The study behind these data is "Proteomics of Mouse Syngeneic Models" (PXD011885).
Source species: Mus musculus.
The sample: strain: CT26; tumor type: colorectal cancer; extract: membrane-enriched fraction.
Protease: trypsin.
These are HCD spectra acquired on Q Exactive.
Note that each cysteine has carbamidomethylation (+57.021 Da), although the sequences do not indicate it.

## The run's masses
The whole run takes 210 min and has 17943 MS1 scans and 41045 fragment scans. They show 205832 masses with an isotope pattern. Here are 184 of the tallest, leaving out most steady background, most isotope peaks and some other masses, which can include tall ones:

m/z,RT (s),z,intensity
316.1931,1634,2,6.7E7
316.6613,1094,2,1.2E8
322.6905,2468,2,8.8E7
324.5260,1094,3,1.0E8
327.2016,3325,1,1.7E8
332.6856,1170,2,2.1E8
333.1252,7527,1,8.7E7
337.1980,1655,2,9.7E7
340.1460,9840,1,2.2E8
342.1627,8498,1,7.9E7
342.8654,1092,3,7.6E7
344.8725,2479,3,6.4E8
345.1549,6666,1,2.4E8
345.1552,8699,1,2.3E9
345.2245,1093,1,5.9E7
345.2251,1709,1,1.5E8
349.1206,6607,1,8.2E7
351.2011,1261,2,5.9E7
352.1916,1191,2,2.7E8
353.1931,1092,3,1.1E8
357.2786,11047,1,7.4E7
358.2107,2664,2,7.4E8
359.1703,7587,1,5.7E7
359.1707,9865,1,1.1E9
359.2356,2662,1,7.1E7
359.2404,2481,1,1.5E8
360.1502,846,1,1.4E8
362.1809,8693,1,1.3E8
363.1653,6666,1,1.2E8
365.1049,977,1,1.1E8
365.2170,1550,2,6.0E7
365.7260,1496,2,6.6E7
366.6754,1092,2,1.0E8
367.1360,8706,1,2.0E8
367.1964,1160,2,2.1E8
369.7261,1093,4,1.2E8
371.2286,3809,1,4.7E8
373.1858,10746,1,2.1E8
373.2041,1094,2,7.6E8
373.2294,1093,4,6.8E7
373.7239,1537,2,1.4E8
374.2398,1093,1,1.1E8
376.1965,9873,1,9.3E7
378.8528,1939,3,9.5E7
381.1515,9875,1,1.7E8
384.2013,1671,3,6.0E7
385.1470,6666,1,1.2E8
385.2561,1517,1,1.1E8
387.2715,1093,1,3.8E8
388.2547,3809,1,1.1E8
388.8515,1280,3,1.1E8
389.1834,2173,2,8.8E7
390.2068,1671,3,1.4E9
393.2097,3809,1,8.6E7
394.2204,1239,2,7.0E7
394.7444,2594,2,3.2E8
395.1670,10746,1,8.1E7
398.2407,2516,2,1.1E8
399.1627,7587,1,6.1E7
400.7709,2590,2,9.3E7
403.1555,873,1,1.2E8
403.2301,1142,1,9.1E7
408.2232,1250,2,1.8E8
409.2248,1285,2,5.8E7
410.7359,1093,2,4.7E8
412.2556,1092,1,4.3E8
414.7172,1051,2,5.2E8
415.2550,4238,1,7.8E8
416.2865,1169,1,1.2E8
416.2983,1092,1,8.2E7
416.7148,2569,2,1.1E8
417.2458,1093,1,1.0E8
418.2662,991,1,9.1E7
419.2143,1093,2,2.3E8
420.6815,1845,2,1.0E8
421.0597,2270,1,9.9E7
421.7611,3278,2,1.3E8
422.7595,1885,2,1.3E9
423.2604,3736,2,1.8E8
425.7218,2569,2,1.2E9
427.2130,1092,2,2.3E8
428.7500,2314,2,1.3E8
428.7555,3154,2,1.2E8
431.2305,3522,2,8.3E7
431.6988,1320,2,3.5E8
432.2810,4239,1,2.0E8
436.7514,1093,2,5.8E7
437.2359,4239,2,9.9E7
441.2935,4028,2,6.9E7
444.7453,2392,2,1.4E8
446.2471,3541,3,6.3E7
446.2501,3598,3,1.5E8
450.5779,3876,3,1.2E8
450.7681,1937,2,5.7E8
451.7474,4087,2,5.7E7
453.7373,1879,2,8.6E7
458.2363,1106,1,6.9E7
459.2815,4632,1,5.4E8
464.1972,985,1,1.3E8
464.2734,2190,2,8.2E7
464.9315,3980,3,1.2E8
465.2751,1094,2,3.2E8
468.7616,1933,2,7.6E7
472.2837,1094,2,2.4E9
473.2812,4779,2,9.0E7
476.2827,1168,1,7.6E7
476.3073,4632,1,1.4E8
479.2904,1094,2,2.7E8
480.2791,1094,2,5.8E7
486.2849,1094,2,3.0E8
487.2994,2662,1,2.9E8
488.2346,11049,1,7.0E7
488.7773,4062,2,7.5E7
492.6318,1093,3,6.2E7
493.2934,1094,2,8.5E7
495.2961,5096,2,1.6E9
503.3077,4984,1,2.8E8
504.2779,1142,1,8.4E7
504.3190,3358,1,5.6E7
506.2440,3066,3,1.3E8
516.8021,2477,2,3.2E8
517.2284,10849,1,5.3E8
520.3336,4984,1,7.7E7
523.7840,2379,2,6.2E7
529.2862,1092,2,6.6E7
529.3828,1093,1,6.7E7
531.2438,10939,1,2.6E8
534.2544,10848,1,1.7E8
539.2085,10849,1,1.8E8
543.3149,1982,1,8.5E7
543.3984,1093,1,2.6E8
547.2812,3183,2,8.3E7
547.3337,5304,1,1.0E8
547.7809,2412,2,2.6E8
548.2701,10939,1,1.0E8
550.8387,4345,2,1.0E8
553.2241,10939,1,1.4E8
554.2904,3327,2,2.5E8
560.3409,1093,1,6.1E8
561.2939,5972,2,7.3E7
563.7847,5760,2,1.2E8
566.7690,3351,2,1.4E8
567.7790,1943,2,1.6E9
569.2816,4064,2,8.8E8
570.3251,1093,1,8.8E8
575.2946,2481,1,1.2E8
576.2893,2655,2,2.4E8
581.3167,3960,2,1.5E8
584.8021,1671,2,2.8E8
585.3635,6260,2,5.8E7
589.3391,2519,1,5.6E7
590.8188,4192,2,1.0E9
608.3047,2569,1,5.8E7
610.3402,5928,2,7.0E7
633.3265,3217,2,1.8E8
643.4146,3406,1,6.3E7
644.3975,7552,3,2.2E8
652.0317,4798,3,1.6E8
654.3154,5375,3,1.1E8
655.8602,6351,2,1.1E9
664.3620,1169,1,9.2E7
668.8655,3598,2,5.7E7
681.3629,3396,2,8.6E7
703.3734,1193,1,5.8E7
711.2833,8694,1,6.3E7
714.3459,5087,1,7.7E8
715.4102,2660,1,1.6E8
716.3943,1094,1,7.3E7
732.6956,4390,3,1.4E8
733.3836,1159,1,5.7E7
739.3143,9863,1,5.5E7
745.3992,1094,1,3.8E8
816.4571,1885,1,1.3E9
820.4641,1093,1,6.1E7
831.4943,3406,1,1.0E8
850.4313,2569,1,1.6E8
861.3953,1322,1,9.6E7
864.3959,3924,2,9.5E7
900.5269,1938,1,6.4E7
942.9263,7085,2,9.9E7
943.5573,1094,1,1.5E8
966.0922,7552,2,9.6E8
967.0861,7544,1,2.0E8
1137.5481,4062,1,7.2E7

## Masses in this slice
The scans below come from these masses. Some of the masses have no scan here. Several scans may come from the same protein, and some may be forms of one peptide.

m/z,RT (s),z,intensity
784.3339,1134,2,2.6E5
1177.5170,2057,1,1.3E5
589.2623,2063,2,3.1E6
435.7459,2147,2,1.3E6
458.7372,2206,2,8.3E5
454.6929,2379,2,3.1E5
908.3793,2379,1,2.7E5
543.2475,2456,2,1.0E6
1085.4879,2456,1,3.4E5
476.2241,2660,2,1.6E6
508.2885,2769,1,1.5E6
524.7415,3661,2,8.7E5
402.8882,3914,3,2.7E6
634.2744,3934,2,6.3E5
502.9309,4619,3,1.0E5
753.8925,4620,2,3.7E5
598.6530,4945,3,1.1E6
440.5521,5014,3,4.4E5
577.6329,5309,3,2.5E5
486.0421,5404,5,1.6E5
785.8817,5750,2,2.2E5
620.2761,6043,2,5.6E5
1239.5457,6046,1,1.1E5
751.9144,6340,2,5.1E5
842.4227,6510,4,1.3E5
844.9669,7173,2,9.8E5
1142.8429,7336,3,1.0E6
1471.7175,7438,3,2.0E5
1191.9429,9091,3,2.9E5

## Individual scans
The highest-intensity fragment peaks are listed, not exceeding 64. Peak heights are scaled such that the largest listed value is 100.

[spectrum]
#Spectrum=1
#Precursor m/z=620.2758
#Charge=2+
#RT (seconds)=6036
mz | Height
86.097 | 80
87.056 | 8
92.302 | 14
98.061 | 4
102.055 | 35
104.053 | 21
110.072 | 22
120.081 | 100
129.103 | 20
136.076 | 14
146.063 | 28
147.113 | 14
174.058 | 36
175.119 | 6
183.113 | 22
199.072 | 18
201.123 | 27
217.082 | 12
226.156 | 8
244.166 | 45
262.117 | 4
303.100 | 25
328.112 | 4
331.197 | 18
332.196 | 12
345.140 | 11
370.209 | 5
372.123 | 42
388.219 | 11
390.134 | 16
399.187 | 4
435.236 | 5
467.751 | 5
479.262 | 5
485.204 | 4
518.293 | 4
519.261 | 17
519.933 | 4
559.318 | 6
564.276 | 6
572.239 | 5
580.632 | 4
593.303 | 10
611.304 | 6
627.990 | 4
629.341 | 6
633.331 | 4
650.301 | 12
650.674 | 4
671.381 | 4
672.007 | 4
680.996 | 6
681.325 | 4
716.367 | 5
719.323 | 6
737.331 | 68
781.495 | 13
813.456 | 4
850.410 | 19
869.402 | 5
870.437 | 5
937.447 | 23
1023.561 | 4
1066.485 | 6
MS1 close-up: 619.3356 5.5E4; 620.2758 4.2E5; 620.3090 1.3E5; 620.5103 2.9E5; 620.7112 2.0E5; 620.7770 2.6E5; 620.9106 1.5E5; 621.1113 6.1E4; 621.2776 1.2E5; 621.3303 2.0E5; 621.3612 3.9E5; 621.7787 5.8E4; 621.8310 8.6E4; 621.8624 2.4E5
What each peak is:
- 86.097: immonium L/I
- 737.331: y7
- 244.166: y2
- 372.123: b3-H2O
- 174.058: b1
- 102.055: immonium E
- 146.063: a1
- 201.123: internal-SI
- 303.100: b2
- 937.447: y9
- 183.113: internal-SI-H2O
- 104.053: immonium M
- 129.103: y1-H2O
- 850.410: y8
- 199.072: internal-ES-H2O
- 331.197: y3
- 519.261: y5
- 390.134: b3
- 147.113: y1
- 217.082: internal-ES
- 650.301: y6
- 388.219: y4
- 226.156: y2-H2O
- 719.323: y7-H2O
- 1066.485: y10
- 572.239: b5-H2O
- 370.209: y4-H2O
- 485.204: b4-H2O
Proposed sequence: (+42.01)-MESISMMGSPK
Conf.: 99%
Lower-ranked matches: none
From: Metalloreductase STEAP2 (Steap2, Q8BWB6)

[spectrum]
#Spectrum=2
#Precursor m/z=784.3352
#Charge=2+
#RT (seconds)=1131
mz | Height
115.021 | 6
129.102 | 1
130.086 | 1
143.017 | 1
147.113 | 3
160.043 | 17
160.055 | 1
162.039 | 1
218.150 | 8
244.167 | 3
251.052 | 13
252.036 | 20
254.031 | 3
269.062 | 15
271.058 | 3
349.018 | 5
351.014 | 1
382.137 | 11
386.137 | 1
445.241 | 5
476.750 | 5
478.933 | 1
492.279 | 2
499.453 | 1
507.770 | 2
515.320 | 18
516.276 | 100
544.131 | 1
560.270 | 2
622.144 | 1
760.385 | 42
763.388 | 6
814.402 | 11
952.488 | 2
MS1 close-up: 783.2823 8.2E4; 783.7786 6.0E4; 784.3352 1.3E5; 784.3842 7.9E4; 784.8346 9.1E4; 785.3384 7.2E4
What each peak is: none made
Proposed sequence: not identified

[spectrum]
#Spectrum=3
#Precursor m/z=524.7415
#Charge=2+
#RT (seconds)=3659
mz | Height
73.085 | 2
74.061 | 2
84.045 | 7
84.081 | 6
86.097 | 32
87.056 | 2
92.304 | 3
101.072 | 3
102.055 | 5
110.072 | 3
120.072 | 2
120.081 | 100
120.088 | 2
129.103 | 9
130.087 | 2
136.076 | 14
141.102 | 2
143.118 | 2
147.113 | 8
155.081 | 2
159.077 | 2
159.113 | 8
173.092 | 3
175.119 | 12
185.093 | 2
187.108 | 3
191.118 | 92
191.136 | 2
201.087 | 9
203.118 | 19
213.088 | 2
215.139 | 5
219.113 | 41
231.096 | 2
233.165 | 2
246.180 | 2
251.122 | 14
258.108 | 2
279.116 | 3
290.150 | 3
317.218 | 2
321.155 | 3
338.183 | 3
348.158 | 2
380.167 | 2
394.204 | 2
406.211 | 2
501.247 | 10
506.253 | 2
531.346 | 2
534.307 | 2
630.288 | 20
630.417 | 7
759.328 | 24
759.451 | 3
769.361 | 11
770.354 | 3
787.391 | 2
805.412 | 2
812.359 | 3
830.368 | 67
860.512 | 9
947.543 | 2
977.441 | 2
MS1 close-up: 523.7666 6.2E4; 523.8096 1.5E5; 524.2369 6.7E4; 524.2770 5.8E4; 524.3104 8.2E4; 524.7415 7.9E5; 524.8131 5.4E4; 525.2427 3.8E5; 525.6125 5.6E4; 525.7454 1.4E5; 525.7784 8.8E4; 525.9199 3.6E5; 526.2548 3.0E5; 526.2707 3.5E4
What each peak is:
- 120.081: immonium F
- 191.118: a2
- 830.368: y6
- 219.113: b2
- 759.328: y5
- 630.288: y4
- 136.076: immonium Y
- 175.119: y1
- 501.247: y3
- 201.087: internal-AE
- 84.045: immonium E-H2O
- 102.055: immonium E
- 812.359: y6-H2O
- 338.183: y2
- 290.150: b3
- 173.092: internal-AE-CO
- 321.155: y2-NH3
- 348.158: internal-FAE
- 977.441: y7
- 380.167: y5++
Proposed sequence: AFAEEYYR
Conf.: 99%
Lower-ranked matches: none
From: Metalloreductase STEAP2 (Steap2, Q8BWB6)

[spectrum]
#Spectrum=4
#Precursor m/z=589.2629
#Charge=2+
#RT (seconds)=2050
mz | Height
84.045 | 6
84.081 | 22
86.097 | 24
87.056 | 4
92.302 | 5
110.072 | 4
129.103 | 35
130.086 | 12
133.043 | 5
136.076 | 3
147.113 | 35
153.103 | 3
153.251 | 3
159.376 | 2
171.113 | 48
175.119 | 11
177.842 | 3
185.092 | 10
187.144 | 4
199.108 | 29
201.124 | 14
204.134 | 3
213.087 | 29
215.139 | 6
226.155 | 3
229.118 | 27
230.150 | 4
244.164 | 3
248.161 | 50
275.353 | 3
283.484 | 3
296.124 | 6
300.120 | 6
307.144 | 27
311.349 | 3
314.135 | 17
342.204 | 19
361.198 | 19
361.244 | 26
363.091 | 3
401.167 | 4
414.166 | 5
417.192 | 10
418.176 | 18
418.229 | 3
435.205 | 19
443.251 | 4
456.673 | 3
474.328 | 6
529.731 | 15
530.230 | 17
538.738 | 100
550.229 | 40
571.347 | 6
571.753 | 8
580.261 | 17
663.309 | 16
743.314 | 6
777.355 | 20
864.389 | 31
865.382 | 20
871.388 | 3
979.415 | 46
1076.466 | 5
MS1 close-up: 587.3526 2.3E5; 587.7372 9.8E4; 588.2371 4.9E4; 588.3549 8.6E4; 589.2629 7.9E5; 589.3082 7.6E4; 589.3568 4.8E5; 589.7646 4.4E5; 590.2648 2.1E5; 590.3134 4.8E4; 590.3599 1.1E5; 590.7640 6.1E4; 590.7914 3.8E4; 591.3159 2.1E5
What each peak is:
- 538.738: y9++
- 171.113: a2
- 979.415: y8
- 550.229: y4
- 147.113: y1
- 129.103: y1-H2O
- 864.389: y7
- 213.087: internal-PD
- 199.108: b2
- 307.144: y2
- 229.118: internal-LD
- 86.097: immonium L/I
- 84.081: immonium K-NH3
- 777.355: y6
- 435.205: y3
- 418.176: y3-NH3
- 530.230: y9-H2O++ isotope
- 314.135: b3
- 580.261: p-H2O++
- 663.309: y5
- 529.731: y9-H2O++
- 201.124: internal-LD-CO
- 130.086: y1-NH3
- 417.192: y3-H2O
- 185.092: internal-PD-CO
- 743.314: b7
- 296.124: b3-H2O
- 300.120: internal-PDS
- 84.045: immonium Q-NH3
- 1076.466: y9
- 133.043: immonium C(cam)
- 401.167: b4
- 87.056: immonium N
- 871.388: b8
Proposed sequence: TPDSNLDQCK
Conf.: 99%
Lower-ranked matches: none
From: High affinity cationic amino acid transporter 1 (Slc7a1, Q09143)

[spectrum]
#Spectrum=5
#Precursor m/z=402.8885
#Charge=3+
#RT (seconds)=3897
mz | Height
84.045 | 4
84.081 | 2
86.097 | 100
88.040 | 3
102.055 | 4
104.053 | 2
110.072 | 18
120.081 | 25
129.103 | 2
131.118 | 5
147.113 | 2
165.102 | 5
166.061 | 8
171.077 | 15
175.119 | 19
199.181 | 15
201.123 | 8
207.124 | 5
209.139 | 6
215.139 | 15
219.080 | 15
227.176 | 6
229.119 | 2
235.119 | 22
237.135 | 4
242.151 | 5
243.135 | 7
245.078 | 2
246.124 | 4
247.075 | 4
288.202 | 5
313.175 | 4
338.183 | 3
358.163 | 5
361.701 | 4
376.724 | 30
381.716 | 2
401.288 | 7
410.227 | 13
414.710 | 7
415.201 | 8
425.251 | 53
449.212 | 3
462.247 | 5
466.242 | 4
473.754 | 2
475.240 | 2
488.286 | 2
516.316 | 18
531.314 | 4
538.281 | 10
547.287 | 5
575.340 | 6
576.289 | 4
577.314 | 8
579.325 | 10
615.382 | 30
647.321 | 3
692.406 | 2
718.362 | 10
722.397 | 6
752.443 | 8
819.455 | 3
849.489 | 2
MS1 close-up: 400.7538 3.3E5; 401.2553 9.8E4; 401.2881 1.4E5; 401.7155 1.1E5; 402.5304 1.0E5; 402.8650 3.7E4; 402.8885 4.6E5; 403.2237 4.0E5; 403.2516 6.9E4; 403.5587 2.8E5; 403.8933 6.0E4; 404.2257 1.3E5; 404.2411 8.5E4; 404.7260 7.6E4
What each peak is:
- 86.097: immonium L/I
- 425.251: y7++
- 615.382: y5
- 376.724: y6++
- 235.119: internal-PH
- 175.119: y1
- 110.072: immonium H
- 516.316: y4
- 199.181: internal-II-CO
- 215.139: a2
- 538.281: y9-H2O++
- 752.443: y6
- 201.123: internal-DI-CO
- 401.288: y3
- 243.135: b2
- 227.176: internal-II
- 209.139: internal-HV-CO
- 288.202: y2
- 547.287: y9++
- 207.124: internal-PH-CO
- 358.163: b3
- 102.055: immonium E
- 84.045: immonium E-H2O
- 237.135: internal-HV
- 88.040: immonium D
- 449.212: internal-DPHV
- 229.119: internal-DI
- 473.754: y8-H2O++
- 849.489: y7
- 245.078: internal-ED
Proposed sequence: LEDPHVDIIR
Conf.: 99%
Lower-ranked matches: none
From: Transmembrane protein 43 (Tmem43, Q9DBS1)

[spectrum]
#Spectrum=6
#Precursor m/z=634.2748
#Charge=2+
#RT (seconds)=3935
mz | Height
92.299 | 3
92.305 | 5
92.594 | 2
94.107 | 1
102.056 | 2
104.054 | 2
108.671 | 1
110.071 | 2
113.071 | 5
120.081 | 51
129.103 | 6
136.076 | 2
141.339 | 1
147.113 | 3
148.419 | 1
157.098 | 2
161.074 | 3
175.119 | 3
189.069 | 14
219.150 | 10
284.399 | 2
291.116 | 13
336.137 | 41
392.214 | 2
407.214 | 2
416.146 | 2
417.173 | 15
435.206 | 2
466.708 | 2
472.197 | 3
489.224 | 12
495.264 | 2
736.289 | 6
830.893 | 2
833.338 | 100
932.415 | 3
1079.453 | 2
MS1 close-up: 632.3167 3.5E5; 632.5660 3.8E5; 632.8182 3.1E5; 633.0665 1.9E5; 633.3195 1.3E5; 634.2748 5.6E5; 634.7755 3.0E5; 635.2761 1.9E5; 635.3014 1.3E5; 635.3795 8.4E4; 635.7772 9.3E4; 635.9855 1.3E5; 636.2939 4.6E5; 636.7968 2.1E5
What each peak is:
- 833.338: y7
- 120.081: immonium F
- 336.137: b3
- 417.173: y7++
- 189.069: b2
- 489.224: y4
- 736.289: y6
- 175.119: y1
- 932.415: y8
- 161.074: a2
- 472.197: y4-NH3
- 435.206: b4
- 466.708: y8++
- 104.054: immonium M
- 407.214: a4
Proposed sequence: GMFVPSCPGCR
Conf.: 99%
Lower-ranked matches: none
From: Natural resistance-associated macrophage protein 2 (Slc11a2, P49282)

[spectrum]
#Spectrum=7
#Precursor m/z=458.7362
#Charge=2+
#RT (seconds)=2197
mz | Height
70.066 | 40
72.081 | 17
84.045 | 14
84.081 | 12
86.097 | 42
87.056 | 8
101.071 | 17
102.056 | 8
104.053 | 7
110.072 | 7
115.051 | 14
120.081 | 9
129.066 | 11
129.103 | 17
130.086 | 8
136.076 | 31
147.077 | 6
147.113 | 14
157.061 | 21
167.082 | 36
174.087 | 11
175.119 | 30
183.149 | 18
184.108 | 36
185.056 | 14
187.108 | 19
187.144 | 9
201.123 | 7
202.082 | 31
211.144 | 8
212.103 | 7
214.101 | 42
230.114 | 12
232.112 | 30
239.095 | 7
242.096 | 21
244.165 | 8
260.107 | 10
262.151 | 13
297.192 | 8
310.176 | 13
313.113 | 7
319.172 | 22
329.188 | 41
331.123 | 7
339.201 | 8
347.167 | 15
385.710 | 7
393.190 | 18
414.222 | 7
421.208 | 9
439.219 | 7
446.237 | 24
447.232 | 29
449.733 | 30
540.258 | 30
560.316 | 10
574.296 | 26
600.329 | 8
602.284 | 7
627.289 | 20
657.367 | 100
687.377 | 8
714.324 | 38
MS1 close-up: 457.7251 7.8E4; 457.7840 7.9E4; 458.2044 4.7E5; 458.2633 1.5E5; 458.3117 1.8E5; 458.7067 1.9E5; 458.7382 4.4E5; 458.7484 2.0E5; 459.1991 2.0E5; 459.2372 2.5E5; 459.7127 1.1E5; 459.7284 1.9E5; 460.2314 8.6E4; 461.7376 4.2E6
What each peak is:
- 657.367: y6
- 86.097: immonium L/I
- 329.188: y6++
- 70.066: immonium P
- 175.119: y1
- 232.112: a2
- 449.733: p-H2O++
- 447.232: y4
- 319.172: y3
- 242.096: b2-H2O
- 101.071: a1
- 84.045: immonium Q-NH3
- 262.151: y2
- 560.316: y5
- 260.107: b2
- 339.201: internal-PLQ
- 104.053: immonium M
Proposed sequence: QMPLQGSR
Conf.: 99%
Lower-ranked matches: none
From: Homeobox protein Rhox5 (Rhox5, P52651)
Likely co-fragmented peptide: SNSSFMSR, charge 2, m/z 458.20; its peaks: b2 202.082, y3 393.190, y4 540.258, y5 627.289, y6 714.324

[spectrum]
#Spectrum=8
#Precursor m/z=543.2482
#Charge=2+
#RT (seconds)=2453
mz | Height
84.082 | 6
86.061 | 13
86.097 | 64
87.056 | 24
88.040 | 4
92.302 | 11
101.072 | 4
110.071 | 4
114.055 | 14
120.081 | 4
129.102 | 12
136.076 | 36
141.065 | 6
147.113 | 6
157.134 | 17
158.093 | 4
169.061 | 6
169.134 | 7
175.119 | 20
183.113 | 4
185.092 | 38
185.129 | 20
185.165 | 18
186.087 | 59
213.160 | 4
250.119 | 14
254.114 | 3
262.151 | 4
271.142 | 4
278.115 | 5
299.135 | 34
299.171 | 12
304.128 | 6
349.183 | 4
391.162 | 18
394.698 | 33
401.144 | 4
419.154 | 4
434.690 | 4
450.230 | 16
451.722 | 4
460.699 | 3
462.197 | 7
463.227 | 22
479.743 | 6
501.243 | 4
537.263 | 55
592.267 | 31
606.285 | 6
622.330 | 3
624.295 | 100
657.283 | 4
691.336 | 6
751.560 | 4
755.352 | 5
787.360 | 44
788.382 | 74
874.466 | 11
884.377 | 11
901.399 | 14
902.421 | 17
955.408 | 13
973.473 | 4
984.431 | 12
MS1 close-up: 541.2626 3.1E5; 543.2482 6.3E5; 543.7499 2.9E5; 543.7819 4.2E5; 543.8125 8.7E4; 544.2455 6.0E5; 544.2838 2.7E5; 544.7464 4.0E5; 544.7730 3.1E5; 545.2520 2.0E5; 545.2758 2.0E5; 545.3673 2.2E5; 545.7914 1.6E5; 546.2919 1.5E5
What each peak is:
- 624.295: y6
- 186.087: internal-AN
- 537.263: y5
- 787.360: y7
- 185.092: b2
- 136.076: immonium Y
- 299.135: b3
- 87.056: immonium N
- 175.119: y1
- 450.230: y4
- 114.055: b1
- 901.399: y8
- 250.119: internal-NY-CO
- 955.408: y9-NH3
- 86.061: a1
- 884.377: y8-NH3
- 462.197: b4
- 606.285: y6-H2O
- 278.115: internal-NY
- 271.142: a3
- 349.183: y3
- 158.093: y1-NH3
- 262.151: y2
Proposed sequence: (+42.01)-AANYSSTSSR
Conf.: 99%
Lower-ranked matches: none
From: Transmembrane protein 43 (Tmem43, Q9DBS1)
Likely co-fragmented peptide: IANPVEGSSGR, charge 2, m/z 543.78; its peaks: b2 185.129, b3 299.171, y5 463.227, y6 592.267, y7 691.336, y10 973.473

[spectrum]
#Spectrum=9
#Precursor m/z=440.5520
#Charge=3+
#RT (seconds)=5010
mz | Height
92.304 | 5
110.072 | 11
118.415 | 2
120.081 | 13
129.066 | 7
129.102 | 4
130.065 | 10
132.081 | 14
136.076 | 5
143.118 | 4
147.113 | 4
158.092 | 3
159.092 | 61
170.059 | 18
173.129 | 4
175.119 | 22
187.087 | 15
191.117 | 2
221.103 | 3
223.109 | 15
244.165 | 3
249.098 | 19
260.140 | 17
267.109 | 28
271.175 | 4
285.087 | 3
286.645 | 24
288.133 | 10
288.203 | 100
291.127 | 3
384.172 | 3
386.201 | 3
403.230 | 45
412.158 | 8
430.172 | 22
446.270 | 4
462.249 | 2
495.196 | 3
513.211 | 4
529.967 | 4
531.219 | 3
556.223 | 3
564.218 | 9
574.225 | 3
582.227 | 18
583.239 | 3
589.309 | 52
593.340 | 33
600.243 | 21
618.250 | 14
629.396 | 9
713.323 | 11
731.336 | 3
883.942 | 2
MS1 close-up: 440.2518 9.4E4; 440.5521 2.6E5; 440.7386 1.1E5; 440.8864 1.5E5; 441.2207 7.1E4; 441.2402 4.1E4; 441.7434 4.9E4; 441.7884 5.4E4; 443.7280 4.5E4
What each peak is:
- 288.203: y2
- 159.092: immonium W
- 589.309: y4
- 403.230: y3
- 267.109: b2
- 286.645: y4-NH3++
- 175.119: y1
- 430.172: b3
- 600.243: b5-H2O
- 249.098: b2-H2O
- 618.250: b5
- 713.323: b6-H2O
- 110.072: immonium H
- 412.158: b3-H2O
- 136.076: immonium Y
- 513.211: b4-H2O
- 271.175: y2-NH3
- 731.336: b6
- 531.219: b4
- 158.092: y1-NH3
- 386.201: y3-NH3
Proposed sequence: EHYTSLWDLR
Conf.: 99%
Lower-ranked matches: none
From: Metalloreductase STEAP2 (Steap2, Q8BWB6)

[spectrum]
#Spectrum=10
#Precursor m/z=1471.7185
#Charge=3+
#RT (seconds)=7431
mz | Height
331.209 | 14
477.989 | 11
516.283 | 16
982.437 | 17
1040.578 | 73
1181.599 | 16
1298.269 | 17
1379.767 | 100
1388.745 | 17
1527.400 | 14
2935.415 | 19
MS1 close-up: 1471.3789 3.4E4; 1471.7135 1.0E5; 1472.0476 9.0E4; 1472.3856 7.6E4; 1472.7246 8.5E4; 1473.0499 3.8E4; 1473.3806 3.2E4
What each peak is:
- 1379.767: y13
- 1040.578: y10
- 982.437: b17-NH3++
- 516.283: y5
- 331.209: y3
Proposed sequence: SYVFYLHQQEQETQGAAAPANPEMDNLPLEPNSILGQVGR as its M+1 isotope
Conf.: 35%
Lower-ranked matches: SYVFYLHQQEQETQGAAAPAN(+0.98)PEMDNLPLEPNSILGQVGR, probability 10%; SYVFYLHQQEQETQGAAAPANPEMDN(+0.98)LPLEPNSILGQVGR, probability 10%
From: Bcl-2 homologous antagonist/killer (Bak1, O08734), if the peptide is right

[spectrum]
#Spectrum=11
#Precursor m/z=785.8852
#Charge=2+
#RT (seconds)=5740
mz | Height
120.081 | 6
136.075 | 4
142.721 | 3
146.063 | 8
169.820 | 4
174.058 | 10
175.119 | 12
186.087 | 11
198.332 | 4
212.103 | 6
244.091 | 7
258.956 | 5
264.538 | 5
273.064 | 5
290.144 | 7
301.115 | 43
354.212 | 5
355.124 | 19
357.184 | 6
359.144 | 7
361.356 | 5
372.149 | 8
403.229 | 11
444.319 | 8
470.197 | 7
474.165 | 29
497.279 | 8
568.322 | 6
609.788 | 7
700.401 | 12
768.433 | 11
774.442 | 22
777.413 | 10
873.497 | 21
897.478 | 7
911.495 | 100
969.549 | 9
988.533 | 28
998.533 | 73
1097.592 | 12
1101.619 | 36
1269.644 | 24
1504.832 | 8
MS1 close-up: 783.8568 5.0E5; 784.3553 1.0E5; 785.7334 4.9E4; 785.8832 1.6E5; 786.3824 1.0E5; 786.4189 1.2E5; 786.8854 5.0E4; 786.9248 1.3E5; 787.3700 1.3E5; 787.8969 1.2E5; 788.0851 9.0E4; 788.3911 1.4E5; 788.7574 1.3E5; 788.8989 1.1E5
What each peak is:
- 911.495: y8
- 998.533: y9
- 301.115: internal-QGD
- 474.165: b4
- 1269.644: y12
- 175.119: y1
- 700.401: y6
- 1097.592: y10
- 186.087: internal-QG
- 403.229: y3
- 174.058: b1
- 146.063: a1
- 359.144: b3
- 290.144: y2
- 212.103: internal-PN
Proposed sequence: (+42.01)-MQGDVSPNPSLIDR
Conf.: 99%
Lower-ranked matches: none
From: Transmembrane protein 209 (Tmem209, Q8BRG8)

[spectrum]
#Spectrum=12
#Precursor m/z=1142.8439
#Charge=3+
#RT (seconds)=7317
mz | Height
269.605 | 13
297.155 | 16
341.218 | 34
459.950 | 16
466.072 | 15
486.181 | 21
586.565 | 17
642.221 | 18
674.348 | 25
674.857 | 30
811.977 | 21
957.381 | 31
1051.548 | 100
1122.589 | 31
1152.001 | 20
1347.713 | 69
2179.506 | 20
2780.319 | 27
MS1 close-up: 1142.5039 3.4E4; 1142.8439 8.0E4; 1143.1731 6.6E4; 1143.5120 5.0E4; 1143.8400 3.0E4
What each peak is: none made
Proposed sequence: no reliable match

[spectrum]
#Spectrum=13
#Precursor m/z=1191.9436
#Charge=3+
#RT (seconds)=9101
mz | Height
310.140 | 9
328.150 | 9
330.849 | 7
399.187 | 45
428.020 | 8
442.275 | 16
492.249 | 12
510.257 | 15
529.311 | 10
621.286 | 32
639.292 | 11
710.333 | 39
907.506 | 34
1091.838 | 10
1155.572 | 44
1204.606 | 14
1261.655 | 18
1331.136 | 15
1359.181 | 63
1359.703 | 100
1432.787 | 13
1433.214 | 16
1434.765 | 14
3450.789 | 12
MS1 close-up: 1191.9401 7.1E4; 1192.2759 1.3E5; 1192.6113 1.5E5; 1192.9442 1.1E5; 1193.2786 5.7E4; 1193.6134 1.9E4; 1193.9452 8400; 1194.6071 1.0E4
What each peak is:
- 1359.181: y26++
- 399.187: internal-PTEA
- 710.333: b7
- 907.506: y8
- 621.286: b6-H2O
- 442.275: y4
- 510.257: b5
- 1204.606: y23++
- 1432.787: y13
- 492.249: b5-H2O
- 639.292: b6
- 529.311: y5
- 328.150: internal-PTE
- 310.140: internal-PTE-H2O
Proposed sequence: (-17.03)-QLSPTEAFPVLVGDMDNSGSLNAQVIHQLSPGLR
Conf.: 90%
Lower-ranked matches: none
From: Mitochondrial import receptor subunit TOM40 homolog (Tomm40, Q9QYA2)

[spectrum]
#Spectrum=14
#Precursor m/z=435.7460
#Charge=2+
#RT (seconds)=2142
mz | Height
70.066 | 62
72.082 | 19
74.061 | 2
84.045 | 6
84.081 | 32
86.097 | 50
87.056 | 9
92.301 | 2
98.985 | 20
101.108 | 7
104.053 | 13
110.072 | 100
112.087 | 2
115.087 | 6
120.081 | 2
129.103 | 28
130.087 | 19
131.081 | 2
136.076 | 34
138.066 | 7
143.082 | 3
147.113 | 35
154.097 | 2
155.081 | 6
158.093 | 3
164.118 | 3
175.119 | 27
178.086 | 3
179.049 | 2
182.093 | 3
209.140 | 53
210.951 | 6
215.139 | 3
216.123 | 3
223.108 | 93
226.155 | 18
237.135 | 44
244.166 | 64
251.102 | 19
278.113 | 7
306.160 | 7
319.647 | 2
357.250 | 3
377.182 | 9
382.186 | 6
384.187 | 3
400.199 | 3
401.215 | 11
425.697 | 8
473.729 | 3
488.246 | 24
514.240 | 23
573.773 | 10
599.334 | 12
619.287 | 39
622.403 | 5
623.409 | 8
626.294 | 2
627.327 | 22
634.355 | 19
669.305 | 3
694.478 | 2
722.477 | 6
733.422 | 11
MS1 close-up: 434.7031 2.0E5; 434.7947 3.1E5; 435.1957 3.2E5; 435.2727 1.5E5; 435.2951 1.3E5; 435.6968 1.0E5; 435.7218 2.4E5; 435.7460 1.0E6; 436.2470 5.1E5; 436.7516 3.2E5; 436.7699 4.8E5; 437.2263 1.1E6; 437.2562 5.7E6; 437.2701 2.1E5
What each peak is:
- 110.072: immonium H
- 244.166: y2
- 70.066: immonium P
- 209.140: a2
- 86.097: immonium L/I
- 237.135: b2
- 147.113: y1
- 136.076: immonium Y
- 84.081: immonium K-NH3
- 129.103: y1-H2O
- 514.240: b4
- 627.327: b5
- 634.355: y5
- 130.087: y1-NH3
- 72.082: immonium V
- 226.155: y2-H2O
- 599.334: a5
- 733.422: y6
- 377.182: internal-VYN
- 87.056: immonium N
- 101.108: immonium K
- 278.113: internal-YN
- 382.186: b3-H2O
- 357.250: y3
- 400.199: b3
Proposed sequence: HVYNLPK
Conf.: 99%
Lower-ranked matches: none
From: Transmembrane protein 209 (Tmem209, Q8BRG8)

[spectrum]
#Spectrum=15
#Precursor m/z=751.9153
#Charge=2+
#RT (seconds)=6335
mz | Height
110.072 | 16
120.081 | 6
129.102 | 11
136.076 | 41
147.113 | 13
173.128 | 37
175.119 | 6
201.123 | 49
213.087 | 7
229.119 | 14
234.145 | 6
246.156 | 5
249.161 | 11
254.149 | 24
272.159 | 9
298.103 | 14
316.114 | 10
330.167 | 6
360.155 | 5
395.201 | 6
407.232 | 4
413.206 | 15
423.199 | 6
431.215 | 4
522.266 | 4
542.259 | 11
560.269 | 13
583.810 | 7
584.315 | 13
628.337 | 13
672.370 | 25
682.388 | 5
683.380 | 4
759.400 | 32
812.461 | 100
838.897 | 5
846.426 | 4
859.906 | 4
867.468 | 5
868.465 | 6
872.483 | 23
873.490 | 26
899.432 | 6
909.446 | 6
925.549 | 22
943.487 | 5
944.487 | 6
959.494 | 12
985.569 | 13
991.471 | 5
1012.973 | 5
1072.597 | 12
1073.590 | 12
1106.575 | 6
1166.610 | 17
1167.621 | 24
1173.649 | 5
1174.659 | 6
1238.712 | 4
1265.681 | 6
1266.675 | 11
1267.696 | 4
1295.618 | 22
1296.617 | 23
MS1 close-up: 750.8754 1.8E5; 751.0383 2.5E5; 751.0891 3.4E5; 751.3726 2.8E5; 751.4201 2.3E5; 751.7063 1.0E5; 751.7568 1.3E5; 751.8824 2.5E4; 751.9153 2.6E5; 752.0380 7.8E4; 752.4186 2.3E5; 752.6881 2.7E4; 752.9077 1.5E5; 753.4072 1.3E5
What each peak is:
- 812.461: y8
- 201.123: b2
- 173.128: a2
- 925.549: y9
- 413.206: b4-H2O
- 560.269: b5-H2O
- 147.113: y1
- 959.494: b9
- 129.102: y1-H2O
- 1174.659: y11 isotope
- 120.081: immonium F
- 330.167: b3
- 1173.649: y11
- 431.215: b4
Proposed sequence: SLETFLPNGINGIK
Conf.: 99%
Lower-ranked matches: none
From: Metalloreductase STEAP2 (Steap2, Q8BWB6)
Likely co-fragmented peptide: LVSRPQDALEGVILSPSLEAR, charge 3, m/z 750.75; its peaks: y1 175.119, y2 246.156, y6 672.370, y7 759.400, b8 867.468, y8 872.483, y9 985.569, b12 1265.681

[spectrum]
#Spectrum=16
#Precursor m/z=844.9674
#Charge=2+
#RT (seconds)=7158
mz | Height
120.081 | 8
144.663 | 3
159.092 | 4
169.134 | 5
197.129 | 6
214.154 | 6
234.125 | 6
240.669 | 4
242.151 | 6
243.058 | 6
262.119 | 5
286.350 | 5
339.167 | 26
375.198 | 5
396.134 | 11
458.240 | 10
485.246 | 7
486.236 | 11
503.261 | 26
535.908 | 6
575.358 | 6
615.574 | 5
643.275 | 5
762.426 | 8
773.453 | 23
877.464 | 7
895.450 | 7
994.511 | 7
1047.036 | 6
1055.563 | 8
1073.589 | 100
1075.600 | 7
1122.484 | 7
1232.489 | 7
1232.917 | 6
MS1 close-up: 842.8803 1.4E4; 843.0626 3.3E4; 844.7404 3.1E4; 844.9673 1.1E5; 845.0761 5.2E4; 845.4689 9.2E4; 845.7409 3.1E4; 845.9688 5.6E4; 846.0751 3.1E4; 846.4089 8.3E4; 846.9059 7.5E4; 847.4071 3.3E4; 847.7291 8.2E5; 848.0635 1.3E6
What each peak is:
- 1073.589: y11
- 503.261: b4
- 339.167: b3-NH3
- 486.236: b4-NH3
- 1055.563: y11-H2O
- 762.426: y8
- 120.081: immonium F
- 485.246: b4-H2O
- 877.464: y9
- 197.129: internal-PV
- 214.154: a2
- 234.125: internal-NF-CO
- 242.151: b2
- 262.119: internal-NF
- 169.134: internal-PV-CO
Proposed sequence: QLNFIPVDLGSLSSAK
Conf.: 90%
Lower-ranked matches: none
From: Metalloreductase STEAP2 (Steap2, Q8BWB6)

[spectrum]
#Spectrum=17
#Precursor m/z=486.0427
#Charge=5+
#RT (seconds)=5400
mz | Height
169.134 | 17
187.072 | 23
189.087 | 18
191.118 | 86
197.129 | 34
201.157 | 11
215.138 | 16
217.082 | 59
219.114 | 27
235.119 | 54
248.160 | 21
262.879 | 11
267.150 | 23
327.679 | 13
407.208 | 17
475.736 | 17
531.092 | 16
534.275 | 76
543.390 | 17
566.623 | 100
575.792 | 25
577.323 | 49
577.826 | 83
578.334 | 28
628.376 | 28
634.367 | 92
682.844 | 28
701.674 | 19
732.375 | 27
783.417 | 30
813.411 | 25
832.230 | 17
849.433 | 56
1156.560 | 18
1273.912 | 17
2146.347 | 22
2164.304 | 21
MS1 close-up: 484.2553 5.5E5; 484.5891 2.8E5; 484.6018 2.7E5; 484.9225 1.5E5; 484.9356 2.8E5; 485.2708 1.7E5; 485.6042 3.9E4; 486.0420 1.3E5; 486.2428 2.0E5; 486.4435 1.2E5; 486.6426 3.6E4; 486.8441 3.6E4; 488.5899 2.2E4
What each peak is:
- 566.623: y15+++
- 191.118: a2
- 534.275: y14+++
- 217.082: internal-SE
- 849.433: y15++
- 235.119: internal-PH
- 197.129: internal-LT-H2O
- 682.844: y12++
- 219.114: b2
- 732.375: y13++
- 813.411: y7
- 575.792: y10++
- 187.072: internal-DA
- 248.160: y2
- 189.087: internal-SE-CO
- 407.208: y7++
- 475.736: y8++
- 215.138: internal-LT
Proposed sequence: FASEFFPHVVDVTHHEDALTK
Conf.: 90%
Lower-ranked matches: none
From: Metalloreductase STEAP2 (Steap2, Q8BWB6)

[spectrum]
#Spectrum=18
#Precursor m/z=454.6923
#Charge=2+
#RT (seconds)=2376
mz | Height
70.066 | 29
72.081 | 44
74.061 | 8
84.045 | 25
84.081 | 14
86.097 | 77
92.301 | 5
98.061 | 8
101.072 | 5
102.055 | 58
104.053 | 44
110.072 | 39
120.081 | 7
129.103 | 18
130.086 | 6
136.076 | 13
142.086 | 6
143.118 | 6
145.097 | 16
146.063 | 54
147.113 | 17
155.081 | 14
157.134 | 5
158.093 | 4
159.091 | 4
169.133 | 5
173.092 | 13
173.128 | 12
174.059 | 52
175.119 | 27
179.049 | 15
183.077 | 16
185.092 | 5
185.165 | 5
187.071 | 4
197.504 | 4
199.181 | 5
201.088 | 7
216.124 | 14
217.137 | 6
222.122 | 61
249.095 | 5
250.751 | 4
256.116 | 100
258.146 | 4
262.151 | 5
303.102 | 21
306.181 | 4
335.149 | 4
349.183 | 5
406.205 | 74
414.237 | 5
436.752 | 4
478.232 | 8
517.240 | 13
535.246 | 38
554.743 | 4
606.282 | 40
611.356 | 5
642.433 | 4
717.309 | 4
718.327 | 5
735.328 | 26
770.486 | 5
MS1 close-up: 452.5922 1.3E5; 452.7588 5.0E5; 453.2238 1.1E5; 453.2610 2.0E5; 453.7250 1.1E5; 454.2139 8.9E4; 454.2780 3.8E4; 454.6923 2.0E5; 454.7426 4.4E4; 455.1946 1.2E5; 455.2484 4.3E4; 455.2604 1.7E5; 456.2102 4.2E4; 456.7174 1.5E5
What each peak is:
- 406.205: y4
- 102.055: immonium E
- 146.063: a1
- 174.059: b1
- 104.053: immonium M
- 606.282: y6
- 535.246: y5
- 175.119: y1
- 735.328: y7
- 84.045: immonium E-H2O
- 303.102: b2
- 517.240: y5-H2O
- 349.183: y3
- 262.151: y2
- 158.093: y1-NH3
Proposed sequence: (+42.01)-MEAEGSSR
Conf.: 99%
Lower-ranked matches: none
From: Homeobox protein Rhox5 (Rhox5, P52651)

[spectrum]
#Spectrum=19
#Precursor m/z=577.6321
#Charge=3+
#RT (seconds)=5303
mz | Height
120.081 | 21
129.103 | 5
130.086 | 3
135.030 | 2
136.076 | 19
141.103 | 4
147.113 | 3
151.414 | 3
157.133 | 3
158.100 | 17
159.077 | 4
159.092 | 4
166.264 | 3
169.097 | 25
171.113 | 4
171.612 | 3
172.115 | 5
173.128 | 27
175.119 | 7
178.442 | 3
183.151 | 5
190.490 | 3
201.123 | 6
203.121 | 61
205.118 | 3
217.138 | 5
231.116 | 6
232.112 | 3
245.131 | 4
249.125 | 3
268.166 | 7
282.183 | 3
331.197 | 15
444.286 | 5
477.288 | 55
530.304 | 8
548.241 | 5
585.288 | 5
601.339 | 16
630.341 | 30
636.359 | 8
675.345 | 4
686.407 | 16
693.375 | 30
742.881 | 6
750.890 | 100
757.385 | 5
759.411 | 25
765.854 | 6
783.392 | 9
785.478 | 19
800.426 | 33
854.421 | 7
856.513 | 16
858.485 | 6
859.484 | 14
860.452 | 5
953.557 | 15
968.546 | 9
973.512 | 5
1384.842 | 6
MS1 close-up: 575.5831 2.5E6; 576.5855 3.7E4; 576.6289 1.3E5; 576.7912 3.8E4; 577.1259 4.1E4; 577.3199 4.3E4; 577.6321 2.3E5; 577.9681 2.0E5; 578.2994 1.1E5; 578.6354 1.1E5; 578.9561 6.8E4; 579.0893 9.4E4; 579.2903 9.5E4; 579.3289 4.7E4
What each peak is:
- 750.890: y12++
- 203.121: a2
- 800.426: y13++
- 630.341: y5
- 693.375: y11++
- 120.081: immonium F
- 968.546: y8
- 636.359: y10++
- 175.119: y1
- 231.116: b2
- 217.138: internal-LM-CO
- 245.131: internal-LM
Proposed sequence: MVDNFRPLQPLMNR
Conf.: 99%
Lower-ranked matches: none
From: Carbonic anhydrase 5B, mitochondrial (Ca5b, Q9QZA0)

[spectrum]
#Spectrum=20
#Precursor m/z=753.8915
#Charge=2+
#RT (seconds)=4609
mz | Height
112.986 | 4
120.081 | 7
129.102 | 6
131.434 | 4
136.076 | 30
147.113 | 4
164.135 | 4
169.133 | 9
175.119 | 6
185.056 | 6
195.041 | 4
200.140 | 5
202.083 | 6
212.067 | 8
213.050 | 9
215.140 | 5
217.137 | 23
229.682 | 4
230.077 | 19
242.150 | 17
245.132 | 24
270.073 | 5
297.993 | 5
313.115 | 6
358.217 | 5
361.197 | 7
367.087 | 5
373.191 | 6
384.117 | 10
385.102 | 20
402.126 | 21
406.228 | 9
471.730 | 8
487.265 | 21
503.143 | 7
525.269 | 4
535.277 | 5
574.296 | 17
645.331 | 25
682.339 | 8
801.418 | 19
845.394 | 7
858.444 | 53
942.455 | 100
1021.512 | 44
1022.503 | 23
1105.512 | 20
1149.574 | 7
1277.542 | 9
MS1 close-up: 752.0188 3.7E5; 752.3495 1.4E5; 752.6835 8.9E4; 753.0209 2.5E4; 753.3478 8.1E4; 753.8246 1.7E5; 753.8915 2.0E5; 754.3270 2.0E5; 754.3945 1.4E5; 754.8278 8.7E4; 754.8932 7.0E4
What each peak is:
- 858.444: y9
- 1021.512: y10
- 136.076: immonium Y
- 645.331: y6
- 245.132: b2
- 217.137: a2
- 487.265: y4
- 801.418: y8
- 574.296: y5
- 242.150: internal-LQ
- 1149.574: y11
- 175.119: y1
- 373.191: internal-MLQ
- 358.217: b3
Proposed sequence: LMLQYGGVASPSQR
Conf.: 99%
Lower-ranked matches: none
From: Solute carrier family 25 member 32 (Slc25a32, Q8BMG8)

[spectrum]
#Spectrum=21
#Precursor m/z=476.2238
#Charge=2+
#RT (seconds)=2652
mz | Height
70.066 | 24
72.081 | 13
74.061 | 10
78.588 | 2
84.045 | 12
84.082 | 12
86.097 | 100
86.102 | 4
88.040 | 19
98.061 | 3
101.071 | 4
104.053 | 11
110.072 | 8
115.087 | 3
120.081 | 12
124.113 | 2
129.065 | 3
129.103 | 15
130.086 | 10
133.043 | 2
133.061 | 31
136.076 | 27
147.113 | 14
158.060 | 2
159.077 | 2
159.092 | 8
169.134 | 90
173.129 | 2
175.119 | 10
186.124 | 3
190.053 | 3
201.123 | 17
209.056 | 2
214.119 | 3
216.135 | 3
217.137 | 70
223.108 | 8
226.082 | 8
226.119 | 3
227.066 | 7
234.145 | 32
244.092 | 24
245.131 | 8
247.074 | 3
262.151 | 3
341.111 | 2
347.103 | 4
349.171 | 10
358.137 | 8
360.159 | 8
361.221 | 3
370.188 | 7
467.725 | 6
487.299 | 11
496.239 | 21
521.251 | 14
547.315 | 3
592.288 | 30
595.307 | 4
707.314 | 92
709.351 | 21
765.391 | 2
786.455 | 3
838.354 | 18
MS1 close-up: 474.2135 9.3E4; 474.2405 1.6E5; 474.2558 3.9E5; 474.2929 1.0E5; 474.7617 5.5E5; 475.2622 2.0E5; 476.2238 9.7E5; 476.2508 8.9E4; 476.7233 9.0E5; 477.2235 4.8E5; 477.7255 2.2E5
What each peak is:
- 86.097: immonium L/I
- 707.314: y6
- 217.137: a2
- 592.288: y5
- 88.040: immonium D
- 838.354: y7
- 521.251: y4
- 72.081: immonium V
- 104.053: immonium M
- 175.119: y1
- 245.131: b2
- 360.159: b3
- 347.103: internal-DAC
- 361.221: y3
- 262.151: y2
- 247.074: internal-MD
- 133.043: immonium C(cam)
Proposed sequence: LMDACVSR
Conf.: 99%
Lower-ranked matches: none
From: Homeobox protein Rhox5 (Rhox5, P52651)

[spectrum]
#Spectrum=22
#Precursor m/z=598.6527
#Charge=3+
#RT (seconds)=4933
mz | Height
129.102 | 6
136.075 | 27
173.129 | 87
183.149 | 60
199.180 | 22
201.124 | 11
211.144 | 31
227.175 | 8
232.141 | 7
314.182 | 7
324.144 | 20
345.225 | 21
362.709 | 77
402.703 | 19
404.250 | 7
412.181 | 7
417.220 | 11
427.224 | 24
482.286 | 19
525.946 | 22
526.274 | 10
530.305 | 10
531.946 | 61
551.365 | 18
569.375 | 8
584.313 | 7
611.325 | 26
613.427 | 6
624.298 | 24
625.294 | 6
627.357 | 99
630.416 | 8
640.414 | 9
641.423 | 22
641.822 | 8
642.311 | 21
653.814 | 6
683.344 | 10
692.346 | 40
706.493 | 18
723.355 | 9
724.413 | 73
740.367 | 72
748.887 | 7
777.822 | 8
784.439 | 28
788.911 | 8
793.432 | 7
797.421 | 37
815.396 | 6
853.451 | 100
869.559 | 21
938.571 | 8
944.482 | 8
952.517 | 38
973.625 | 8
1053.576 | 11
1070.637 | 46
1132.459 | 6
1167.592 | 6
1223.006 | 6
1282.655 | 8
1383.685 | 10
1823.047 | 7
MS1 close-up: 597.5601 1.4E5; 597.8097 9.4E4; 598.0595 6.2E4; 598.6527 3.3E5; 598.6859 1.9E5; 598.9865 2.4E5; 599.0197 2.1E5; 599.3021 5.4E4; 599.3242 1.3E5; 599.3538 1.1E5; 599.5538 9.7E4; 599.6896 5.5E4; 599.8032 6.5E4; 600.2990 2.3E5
What each peak is:
- 853.451: y7
- 173.129: a2
- 740.367: y6
- 531.946: y14+++
- 692.346: y12++
- 952.517: y8
- 797.421: y14++
- 611.325: y5
- 427.224: y7++
- 345.225: y3
- 642.311: internal-PLTDNT
- 482.286: y4
- 201.124: b2
- 1053.576: y9
- 683.344: y12-H2O++
- 1383.685: y12
- 723.355: b7-H2O
- 641.822: y11++
- 788.911: y14-NH3++
- 1282.655: y11
- 748.887: y13++
- 232.141: y2
- 584.313: y10++
- 1167.592: y10
Proposed sequence: TVPLTDNTVIEEHLGR
Conf.: 99%
Lower-ranked matches: none
From: Large ribosomal subunit protein uL30-like 1 (Rpl7l1, Q9D8M4)

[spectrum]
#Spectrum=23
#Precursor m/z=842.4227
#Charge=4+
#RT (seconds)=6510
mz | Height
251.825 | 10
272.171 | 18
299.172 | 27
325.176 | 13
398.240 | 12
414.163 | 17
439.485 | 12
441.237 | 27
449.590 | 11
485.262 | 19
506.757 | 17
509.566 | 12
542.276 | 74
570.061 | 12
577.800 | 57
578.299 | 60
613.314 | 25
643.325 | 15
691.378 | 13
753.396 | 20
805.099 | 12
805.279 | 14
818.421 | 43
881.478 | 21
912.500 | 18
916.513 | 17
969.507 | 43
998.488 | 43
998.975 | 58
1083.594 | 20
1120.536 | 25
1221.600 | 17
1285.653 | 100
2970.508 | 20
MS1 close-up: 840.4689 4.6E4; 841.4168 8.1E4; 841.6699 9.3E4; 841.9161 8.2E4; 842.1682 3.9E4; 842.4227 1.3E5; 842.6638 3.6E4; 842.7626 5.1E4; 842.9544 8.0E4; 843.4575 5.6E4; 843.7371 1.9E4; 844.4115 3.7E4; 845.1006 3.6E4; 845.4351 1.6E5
What each peak is: none made
Proposed sequence: no reliable match

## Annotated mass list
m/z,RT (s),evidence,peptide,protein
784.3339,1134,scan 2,unknown,-
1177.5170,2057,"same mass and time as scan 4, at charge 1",TPDSNLDQCK,Slc7a1
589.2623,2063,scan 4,TPDSNLDQCK,Slc7a1
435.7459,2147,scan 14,HVYNLPK,Tmem209
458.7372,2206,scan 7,QMPLQGSR,Rhox5
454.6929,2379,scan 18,(+42.01)-MEAEGSSR,Rhox5
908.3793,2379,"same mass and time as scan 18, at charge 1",(+42.01)-MEAEGSSR,Rhox5
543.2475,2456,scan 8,(+42.01)-AANYSSTSSR,Tmem43
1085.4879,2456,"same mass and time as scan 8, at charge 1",(+42.01)-AANYSSTSSR,Tmem43
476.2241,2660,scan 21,LMDACVSR,Rhox5
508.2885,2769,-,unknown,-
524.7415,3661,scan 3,AFAEEYYR,Steap2
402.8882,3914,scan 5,LEDPHVDIIR,Tmem43
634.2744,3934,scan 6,GMFVPSCPGCR,Slc11a2
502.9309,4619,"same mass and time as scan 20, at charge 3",LMLQYGGVASPSQR,Slc25a32
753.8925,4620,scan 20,LMLQYGGVASPSQR,Slc25a32
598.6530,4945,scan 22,TVPLTDNTVIEEHLGR,Rpl7l1
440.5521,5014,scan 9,EHYTSLWDLR,Steap2
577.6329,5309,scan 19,MVDNFRPLQPLMNR,Ca5b
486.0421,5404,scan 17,FASEFFPHVVDVTHHEDALTK,Steap2
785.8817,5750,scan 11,(+42.01)-MQGDVSPNPSLIDR,Tmem209
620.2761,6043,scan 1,(+42.01)-MESISMMGSPK,Steap2
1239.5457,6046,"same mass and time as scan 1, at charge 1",(+42.01)-MESISMMGSPK,Steap2
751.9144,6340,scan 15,SLETFLPNGINGIK,Steap2
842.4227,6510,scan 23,unknown,-
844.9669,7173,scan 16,QLNFIPVDLGSLSSAK,Steap2
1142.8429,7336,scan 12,unknown,-
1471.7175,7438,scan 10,SYVFYLHQQEQETQGAAAPANPEMDNLPLEPNSILGQVGR as its M+1 isotope (only a guess),"Bak1, if the peptide is right"
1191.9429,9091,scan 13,(-17.03)-QLSPTEAFPVLVGDMDNSGSLNAQVIHQLSPGLR,Tomm40

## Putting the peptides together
- Scans 1, 3, 9, 15, 16 and 17: 6 peptides of Metalloreductase STEAP2 (Steap2, Q8BWB6). These scans cover residues 1-25, 64-84, 95-104, 183-198 and 417-424 of its 489 residues.
- Scans 5 and 8: 2 peptides of Transmembrane protein 43 (Tmem43, Q9DBS1). These scans cover residues 2-11 and 211-220 of its 400 residues.
- Scans 7, 18 and 21: 3 peptides of Homeobox protein Rhox5 (Rhox5, P52651). These scans cover residues 1-8, 116-123 and 152-159 of its 210 residues.
- Scans 11 and 14: 2 peptides of Transmembrane protein 209 (Tmem209, Q8BRG8). These scans cover residues 2-15 and 513-519 of its 561 residues.